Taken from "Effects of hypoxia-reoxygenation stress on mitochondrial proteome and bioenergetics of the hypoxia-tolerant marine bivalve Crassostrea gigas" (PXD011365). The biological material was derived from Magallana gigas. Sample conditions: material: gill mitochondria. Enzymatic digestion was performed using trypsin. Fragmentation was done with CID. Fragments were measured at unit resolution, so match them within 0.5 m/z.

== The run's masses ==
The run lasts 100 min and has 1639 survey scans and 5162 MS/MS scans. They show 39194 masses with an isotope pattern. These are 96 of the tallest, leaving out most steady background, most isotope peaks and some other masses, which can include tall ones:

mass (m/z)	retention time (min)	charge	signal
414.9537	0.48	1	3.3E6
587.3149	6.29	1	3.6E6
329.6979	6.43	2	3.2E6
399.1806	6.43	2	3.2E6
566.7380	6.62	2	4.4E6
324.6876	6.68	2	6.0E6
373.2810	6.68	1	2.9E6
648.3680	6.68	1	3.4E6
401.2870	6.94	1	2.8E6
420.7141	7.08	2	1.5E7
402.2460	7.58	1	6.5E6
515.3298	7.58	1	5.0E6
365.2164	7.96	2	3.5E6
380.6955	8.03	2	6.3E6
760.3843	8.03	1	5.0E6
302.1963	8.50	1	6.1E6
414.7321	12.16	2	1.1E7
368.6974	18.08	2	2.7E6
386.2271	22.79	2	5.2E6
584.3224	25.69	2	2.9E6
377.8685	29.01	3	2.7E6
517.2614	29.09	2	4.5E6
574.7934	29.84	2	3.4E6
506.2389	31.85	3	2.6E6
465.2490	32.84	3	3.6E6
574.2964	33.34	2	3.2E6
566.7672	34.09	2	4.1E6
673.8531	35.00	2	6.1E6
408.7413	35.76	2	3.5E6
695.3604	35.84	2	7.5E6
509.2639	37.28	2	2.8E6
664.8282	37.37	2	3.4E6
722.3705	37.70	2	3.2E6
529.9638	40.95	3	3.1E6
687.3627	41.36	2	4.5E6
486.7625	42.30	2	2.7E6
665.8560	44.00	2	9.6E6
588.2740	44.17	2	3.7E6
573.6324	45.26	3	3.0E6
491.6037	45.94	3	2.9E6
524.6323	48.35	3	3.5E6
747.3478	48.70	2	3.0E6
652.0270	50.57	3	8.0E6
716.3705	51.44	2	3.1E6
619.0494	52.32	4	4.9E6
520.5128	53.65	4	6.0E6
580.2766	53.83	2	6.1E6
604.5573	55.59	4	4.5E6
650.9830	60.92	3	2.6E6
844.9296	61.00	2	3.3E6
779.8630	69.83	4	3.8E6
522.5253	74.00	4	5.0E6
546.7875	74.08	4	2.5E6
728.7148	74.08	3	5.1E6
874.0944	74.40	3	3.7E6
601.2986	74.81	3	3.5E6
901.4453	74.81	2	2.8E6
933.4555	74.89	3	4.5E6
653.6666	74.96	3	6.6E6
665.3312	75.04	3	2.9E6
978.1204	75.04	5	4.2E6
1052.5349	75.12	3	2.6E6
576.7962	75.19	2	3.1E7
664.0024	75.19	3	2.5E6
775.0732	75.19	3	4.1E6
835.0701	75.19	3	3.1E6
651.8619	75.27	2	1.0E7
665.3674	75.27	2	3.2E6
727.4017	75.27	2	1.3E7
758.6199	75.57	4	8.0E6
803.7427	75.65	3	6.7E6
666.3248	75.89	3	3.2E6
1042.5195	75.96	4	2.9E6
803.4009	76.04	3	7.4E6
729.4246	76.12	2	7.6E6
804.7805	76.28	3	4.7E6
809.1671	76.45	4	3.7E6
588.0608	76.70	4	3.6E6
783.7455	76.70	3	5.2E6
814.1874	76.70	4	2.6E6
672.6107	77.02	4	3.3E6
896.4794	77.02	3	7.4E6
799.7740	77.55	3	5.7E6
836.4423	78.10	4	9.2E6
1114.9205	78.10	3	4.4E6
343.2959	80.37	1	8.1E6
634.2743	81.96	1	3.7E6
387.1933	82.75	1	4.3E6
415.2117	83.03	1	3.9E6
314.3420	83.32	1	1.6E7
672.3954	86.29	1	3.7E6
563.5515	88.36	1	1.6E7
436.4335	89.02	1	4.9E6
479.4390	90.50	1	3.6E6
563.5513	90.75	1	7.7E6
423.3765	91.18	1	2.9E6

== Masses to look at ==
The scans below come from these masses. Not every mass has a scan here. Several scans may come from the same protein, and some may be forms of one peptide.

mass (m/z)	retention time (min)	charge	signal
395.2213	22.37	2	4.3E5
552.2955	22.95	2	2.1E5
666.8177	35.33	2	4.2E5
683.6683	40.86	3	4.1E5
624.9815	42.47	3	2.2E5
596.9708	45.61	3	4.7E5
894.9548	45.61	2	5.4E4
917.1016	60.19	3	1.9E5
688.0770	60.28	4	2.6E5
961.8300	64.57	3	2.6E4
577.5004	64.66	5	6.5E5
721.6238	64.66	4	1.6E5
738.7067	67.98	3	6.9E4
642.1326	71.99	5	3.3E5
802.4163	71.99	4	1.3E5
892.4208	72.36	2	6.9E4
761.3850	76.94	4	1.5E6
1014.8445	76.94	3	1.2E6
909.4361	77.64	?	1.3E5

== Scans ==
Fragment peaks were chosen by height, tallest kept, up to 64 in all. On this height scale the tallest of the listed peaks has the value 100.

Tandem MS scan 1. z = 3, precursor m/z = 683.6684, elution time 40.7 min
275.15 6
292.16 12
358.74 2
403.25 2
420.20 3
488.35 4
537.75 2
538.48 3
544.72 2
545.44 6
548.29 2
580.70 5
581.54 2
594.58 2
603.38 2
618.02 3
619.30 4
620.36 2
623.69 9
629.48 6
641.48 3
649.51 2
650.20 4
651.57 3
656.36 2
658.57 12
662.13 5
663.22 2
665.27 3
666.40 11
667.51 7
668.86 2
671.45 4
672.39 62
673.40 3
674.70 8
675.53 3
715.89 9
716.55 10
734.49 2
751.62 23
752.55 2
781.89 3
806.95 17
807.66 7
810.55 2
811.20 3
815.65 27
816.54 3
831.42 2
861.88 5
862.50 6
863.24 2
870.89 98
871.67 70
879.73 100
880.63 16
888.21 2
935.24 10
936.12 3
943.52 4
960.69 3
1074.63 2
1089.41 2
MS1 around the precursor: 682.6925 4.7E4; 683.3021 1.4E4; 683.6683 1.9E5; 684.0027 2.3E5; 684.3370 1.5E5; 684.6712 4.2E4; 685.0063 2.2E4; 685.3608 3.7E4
Ions assigned:
mz,ion
603.38,y5
716.55,y6
831.42,y7
960.69,y8
1074.63,y9
537.75,y9²⁺
715.89,y12²⁺
751.62,y13²⁺
815.65,y14²⁺
879.73,y15²⁺
292.16,b2
420.20,b3
548.29,b4
619.30,b5
862.50,b7
545.44,b9²⁺
623.69,y16-H2O³⁺ or y16-NH3³⁺
658.57,y11²⁺ or b11-H2O²⁺
870.89,y15-H2O²⁺ or y15-NH3²⁺
Candidates, best first:
1. YQQQADQLNEDLDNVKK, probability 0.99

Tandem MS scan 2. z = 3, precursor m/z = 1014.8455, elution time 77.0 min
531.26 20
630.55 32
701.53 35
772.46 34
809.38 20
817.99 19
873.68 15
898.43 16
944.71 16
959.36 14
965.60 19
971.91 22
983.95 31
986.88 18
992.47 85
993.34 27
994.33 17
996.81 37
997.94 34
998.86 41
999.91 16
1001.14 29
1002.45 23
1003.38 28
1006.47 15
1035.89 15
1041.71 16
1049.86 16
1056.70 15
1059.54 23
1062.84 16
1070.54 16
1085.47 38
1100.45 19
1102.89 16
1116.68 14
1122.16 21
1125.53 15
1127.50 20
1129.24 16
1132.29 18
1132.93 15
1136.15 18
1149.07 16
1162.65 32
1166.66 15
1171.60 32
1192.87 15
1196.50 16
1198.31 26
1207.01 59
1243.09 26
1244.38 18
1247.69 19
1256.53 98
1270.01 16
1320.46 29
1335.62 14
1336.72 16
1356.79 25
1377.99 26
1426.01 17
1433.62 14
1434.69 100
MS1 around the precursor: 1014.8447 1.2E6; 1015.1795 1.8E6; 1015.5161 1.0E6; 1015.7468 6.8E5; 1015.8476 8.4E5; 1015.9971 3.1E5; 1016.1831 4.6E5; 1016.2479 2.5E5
Ions assigned:
mz,ion
531.26,y4
630.55,y5
701.53,y6
772.46,y7
873.68,y8
1059.54,y10
992.47,b17²⁺
1085.47,b19²⁺
1136.15,b20²⁺
1171.60,b21²⁺
1207.01,b22²⁺
1434.69,b26²⁺
1162.65,b21-H2O²⁺
1198.31,b22-H2O²⁺
944.71,y17²⁺ or y9
1256.53,b11 or b23²⁺
Candidates, best first:
1. DLNEELEALKTELEENLDATAAVQDIR, probability 0.90

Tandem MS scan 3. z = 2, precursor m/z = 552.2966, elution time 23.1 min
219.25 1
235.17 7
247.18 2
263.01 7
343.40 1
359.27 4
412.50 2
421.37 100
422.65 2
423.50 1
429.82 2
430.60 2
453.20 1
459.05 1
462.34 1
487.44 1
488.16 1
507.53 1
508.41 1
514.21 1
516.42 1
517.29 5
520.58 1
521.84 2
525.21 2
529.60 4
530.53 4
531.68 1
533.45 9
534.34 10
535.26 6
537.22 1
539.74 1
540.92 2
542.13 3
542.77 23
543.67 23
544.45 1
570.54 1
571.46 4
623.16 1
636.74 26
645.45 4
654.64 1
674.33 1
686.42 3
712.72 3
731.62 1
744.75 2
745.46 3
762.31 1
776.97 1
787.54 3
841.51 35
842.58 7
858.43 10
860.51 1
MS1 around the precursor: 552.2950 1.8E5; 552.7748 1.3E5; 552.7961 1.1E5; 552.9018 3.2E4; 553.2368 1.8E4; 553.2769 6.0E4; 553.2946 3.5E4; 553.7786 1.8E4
Ions assigned:
mz,ion
359.27,y3
517.29,y5
645.45,y6
841.51,y8
421.37,y8²⁺
263.01,b2
745.46,b7
235.17,a2
543.67,p-H2O²⁺
Candidates, best first:
1. YVPVQSAPSR, probability 0.99

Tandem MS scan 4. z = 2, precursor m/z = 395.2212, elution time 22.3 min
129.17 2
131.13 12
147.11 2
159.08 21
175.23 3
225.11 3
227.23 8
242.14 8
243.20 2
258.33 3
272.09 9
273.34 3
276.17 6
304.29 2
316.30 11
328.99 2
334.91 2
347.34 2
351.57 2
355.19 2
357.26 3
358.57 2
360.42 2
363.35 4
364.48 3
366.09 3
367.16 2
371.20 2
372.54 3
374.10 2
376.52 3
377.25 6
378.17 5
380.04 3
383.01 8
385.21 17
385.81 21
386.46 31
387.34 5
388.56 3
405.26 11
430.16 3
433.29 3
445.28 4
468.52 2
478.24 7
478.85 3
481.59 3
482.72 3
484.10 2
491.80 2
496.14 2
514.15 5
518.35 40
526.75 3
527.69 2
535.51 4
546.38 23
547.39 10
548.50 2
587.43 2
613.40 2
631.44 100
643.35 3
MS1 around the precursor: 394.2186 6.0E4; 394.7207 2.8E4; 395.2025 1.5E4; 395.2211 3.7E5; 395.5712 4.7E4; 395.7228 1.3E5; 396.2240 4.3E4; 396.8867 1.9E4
Ions assigned:
mz,ion
147.11,y1
276.17,y2
405.26,y3
518.35,y4
631.44,y5
316.30,y5²⁺
159.08,b2
272.09,b3
385.21,b4
514.15,b5
643.35,b6
131.13,a2
386.46,p-H2O²⁺
Candidates, best first:
1. ASLIEEK, probability 0.35
2. SALLEEK, probability 0.20
3. SAILEEK, probability 0.20
4. anything else, probability 0.25

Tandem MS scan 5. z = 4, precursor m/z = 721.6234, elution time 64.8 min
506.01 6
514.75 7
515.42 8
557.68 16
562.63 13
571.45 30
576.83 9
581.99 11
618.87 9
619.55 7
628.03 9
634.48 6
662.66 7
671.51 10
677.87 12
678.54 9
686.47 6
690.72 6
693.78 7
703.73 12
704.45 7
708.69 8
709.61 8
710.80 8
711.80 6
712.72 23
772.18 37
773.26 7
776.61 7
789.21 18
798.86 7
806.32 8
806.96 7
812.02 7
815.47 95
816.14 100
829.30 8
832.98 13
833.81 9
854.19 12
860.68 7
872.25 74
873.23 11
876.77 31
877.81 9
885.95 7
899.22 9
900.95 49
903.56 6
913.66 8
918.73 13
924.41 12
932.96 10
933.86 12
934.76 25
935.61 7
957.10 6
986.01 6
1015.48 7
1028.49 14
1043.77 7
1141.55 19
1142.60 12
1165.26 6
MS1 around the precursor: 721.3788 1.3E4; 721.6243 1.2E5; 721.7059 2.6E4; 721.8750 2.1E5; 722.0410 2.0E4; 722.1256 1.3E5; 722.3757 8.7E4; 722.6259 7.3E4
Ions assigned:
mz,ion
576.83,y10²⁺
634.48,y11²⁺
677.87,y12²⁺
772.18,y14²⁺
815.47,y15²⁺
872.25,y16²⁺
986.01,y18²⁺
1043.77,y19²⁺
900.95,y24³⁺
924.41,y25³⁺
1028.49,b9
1141.55,b10
571.45,b10²⁺
628.03,b11²⁺
671.51,b12²⁺
710.80,b20³⁺
1142.60,b10 iso1
Candidates, best first:
1. LASQRELDDLISTSSDVGKNVHELEK, probability 0.99

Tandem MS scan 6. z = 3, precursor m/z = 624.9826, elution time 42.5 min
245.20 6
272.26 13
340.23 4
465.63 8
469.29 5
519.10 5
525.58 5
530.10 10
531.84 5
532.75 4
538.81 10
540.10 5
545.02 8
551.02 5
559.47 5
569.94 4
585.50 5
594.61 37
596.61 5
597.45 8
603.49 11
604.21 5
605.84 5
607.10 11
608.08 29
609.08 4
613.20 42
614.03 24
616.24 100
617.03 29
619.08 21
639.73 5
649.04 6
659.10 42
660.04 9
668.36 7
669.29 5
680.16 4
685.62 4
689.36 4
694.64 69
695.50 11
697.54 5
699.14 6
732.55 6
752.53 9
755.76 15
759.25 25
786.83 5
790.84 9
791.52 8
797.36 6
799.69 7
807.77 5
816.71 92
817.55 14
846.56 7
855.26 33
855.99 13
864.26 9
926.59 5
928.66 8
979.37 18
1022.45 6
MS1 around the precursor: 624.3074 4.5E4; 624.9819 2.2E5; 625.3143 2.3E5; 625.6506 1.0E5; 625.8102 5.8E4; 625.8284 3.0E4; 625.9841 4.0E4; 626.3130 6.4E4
Ions assigned:
mz,ion
559.47,y5
530.10,y9²⁺
594.61,y10²⁺
659.10,y11²⁺
694.64,y12²⁺
759.25,y13²⁺
545.02,y14³⁺
340.23,b3-NH3
469.29,b4-NH3
668.36,b6-H2O
797.36,b7-H2O
790.84,b14-H2O²⁺
755.76,b13-H2O²⁺ or b13-NH3²⁺
816.71,y14²⁺ or y7
855.26,b15-H2O²⁺ or b15-NH3²⁺
864.26,b15²⁺ or y15-H2O²⁺
619.08,p-H2O³⁺
Candidates, best first:
1. QIDEAEEEITRVNAQK, probability 0.99

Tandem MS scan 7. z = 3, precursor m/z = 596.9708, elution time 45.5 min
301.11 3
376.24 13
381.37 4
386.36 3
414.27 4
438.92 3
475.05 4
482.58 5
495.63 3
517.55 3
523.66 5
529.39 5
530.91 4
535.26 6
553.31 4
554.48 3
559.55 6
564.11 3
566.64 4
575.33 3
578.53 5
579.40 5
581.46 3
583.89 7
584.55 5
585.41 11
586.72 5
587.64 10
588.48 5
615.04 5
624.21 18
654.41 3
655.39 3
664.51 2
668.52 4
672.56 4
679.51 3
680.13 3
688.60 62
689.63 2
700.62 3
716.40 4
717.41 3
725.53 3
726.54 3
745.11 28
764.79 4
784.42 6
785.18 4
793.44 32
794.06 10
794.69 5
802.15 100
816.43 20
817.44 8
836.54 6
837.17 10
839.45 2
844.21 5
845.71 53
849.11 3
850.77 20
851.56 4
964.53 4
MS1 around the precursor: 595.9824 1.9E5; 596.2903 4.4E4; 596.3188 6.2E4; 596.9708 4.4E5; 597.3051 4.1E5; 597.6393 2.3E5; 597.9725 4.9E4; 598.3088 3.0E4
Ions assigned:
mz,ion
624.21,y10²⁺
688.60,y11²⁺
745.11,y12²⁺
802.15,y13²⁺
845.71,y14²⁺
301.11,b3
Candidates, best first:
1. VSNLEEQLDVETKER, probability 0.99

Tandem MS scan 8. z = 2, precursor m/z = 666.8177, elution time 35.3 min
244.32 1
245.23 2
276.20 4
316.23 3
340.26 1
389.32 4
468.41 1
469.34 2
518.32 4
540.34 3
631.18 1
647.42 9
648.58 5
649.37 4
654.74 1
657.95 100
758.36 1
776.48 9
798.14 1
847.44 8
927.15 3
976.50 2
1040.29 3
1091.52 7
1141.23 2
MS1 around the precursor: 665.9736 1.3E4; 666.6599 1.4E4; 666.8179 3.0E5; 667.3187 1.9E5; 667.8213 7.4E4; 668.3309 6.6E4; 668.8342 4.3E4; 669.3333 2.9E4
Ions assigned:
mz,ion
276.20,y2
389.32,y3
518.32,y4
647.42,y5
776.48,y6
847.44,y7
976.50,y8
1091.52,y9
758.36,y6-H2O
340.26,b3-NH3
540.34,b5-NH3
657.95,p-H2O²⁺
648.58,y5 iso1
Candidates, best first:
1. QIDEAEEEITR, probability 0.99

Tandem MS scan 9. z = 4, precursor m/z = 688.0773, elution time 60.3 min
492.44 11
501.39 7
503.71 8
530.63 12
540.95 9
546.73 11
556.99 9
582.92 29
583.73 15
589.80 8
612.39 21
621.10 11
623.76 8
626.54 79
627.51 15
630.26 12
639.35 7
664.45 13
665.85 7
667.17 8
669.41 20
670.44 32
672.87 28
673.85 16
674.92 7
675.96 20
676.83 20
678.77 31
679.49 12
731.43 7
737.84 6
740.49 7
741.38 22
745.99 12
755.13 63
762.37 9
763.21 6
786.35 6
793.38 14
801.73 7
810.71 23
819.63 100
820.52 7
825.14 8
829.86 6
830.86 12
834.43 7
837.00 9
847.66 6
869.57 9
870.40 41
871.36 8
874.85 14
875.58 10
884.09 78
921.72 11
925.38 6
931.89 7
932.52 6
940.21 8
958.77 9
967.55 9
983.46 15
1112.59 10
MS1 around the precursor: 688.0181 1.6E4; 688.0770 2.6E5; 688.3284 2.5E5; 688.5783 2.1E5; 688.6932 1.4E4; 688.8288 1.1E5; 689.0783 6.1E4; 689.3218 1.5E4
Ions assigned:
mz,ion
834.43,y7
582.92,y10²⁺
626.54,y11²⁺
755.13,y13²⁺
819.63,y14²⁺
884.09,y15²⁺
589.80,y15³⁺
670.44,y17³⁺
837.00,y21³⁺
612.39,b5
741.38,b6
870.40,b7
983.46,b8
1112.59,b9
793.38,b13²⁺
871.36,b7 iso1
Candidates, best first:
1. IQQLEEELEEEQSNSEMLTDKAR, probability 0.90

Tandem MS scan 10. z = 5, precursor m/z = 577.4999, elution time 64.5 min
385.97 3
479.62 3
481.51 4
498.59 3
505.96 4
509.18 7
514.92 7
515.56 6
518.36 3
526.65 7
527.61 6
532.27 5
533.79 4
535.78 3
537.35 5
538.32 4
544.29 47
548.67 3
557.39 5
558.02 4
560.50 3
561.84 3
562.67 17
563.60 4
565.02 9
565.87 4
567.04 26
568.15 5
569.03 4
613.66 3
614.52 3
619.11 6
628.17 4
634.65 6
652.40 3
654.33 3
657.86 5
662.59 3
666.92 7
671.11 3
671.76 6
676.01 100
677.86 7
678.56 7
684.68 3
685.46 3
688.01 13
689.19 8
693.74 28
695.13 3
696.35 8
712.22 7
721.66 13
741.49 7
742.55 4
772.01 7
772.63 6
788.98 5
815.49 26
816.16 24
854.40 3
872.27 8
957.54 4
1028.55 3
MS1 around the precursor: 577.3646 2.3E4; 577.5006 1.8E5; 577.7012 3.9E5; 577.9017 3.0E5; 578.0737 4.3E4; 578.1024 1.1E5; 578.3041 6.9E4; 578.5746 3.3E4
Ions assigned:
mz,ion
518.36,y4
721.66,y13²⁺
815.49,y15²⁺
544.29,y15³⁺
696.35,y19³⁺
1028.55,b9
Candidates, best first:
1. LASQRELDDLISTSSDVGKNVHELEK, probability 0.99

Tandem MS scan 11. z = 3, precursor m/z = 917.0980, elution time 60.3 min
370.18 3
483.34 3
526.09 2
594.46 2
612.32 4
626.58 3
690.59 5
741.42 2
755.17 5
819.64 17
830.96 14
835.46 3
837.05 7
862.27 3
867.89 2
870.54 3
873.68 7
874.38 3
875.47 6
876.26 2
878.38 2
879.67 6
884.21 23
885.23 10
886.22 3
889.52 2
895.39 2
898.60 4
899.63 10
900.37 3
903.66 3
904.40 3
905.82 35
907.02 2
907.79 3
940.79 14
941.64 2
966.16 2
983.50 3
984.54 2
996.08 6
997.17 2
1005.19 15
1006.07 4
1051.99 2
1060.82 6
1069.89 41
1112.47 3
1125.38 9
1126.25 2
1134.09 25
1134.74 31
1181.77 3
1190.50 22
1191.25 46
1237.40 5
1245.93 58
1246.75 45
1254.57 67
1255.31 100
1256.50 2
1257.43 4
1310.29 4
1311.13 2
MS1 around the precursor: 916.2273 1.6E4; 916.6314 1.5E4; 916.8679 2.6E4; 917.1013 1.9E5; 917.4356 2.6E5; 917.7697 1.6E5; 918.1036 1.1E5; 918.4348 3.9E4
The same neutral mass as scan 9, at another charge and at about the same time. Recurring here: scan 9's b5, b6, b7, b8, b9, y11²⁺, y14²⁺ and y15²⁺.
Ions assigned:
mz,ion
626.58,y11²⁺
690.59,y12²⁺
819.64,y14²⁺
884.21,y15²⁺
940.79,y16²⁺
1005.19,y17²⁺
1069.89,y18²⁺
1134.09,y19²⁺
1190.50,y20²⁺
1254.57,y21²⁺
370.18,b3
483.34,b4
612.32,b5
741.42,b6
870.54,b7
983.50,b8
1112.47,b9
830.96,y21-H2O³⁺
1125.38,y19-H2O²⁺ or y19-NH3²⁺
984.54,b8 iso1
Candidates, best first:
1. IQQLEEELEEEQSNSEMLTDKAR, probability 0.99

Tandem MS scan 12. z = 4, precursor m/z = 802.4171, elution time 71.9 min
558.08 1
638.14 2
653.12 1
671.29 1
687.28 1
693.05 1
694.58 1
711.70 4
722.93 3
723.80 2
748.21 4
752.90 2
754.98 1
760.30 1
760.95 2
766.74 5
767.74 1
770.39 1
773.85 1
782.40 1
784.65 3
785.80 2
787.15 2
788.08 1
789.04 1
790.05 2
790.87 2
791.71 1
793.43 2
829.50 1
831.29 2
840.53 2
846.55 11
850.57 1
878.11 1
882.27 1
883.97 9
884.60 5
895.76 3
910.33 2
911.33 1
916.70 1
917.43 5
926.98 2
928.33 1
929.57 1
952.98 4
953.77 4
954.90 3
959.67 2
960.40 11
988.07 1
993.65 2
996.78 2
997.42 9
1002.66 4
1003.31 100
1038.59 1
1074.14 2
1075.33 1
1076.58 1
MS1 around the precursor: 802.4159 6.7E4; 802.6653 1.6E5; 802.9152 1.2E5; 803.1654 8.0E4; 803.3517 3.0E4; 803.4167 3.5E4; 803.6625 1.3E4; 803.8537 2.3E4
Ions assigned:
mz,ion
760.95,y12²⁺
952.98,y16²⁺
1074.14,y18²⁺
846.55,y21³⁺
883.97,y22³⁺
1003.31,b18²⁺
Candidates, best first:
1. EEEAVIIEM(ox)NQAVTLTFALRYLNFFTK, probability 0.90

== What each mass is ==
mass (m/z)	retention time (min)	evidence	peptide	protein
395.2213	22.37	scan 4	ASLIEEK (only a guess)	-
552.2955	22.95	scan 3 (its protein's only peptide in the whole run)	YVPVQSAPSR	Collagen alpha-5(VI) chain (K1R259) (rests on one peptide)
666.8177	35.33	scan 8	QIDEAEEEITR	Myosin heavy chain, non-muscle (K1QXX7)
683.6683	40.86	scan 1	YQQQADQLNEDLDNVKK	Myosin heavy chain, non-muscle (K1QXX7)
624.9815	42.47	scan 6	QIDEAEEEITRVNAQK	Myosin heavy chain, non-muscle (K1QXX7)
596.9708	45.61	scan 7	VSNLEEQLDVETKER	Myosin heavy chain, non-muscle (K1QXX7)
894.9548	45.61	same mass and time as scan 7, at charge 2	VSNLEEQLDVETKER	Myosin heavy chain, non-muscle (K1QXX7)
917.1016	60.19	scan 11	IQQLEEELEEEQSNSEMLTDKAR	Myosin heavy chain, non-muscle (K1QXX7)
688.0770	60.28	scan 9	IQQLEEELEEEQSNSEMLTDKAR	Myosin heavy chain, non-muscle (K1QXX7)
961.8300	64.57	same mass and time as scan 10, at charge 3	LASQRELDDLISTSSDVGKNVHELEK	Myosin heavy chain, non-muscle (K1QXX7)
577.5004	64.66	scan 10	LASQRELDDLISTSSDVGKNVHELEK	Myosin heavy chain, non-muscle (K1QXX7)
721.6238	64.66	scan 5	LASQRELDDLISTSSDVGKNVHELEK	Myosin heavy chain, non-muscle (K1QXX7)
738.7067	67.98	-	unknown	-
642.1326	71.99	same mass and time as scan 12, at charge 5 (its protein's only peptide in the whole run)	EEEAVIIEM(ox)NQAVTLTFALRYLNFFTK	DNA sliding clamp PCNA (A0A8W8ICE0) (rests on one peptide)
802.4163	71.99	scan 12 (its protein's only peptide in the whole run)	EEEAVIIEM(ox)NQAVTLTFALRYLNFFTK	DNA sliding clamp PCNA (A0A8W8ICE0) (rests on one peptide)
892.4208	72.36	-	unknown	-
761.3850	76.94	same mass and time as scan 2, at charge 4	DLNEELEALKTELEENLDATAAVQDIR	Myosin heavy chain, non-muscle (K1QXX7)
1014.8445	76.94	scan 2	DLNEELEALKTELEENLDATAAVQDIR	Myosin heavy chain, non-muscle (K1QXX7)
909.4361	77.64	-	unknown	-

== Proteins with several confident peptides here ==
- Scans 1, 2, 5, 6, 7, 8, 9, 10 and 11: 7 peptides of Myosin heavy chain, non-muscle (CGI_10008717, K1QXX7, Magallana gigas). These scans cover residues 907-933, 965-981, 1271-1296, 1502-1524, 1587-1601 and 1649-1664 of its 1727 residues.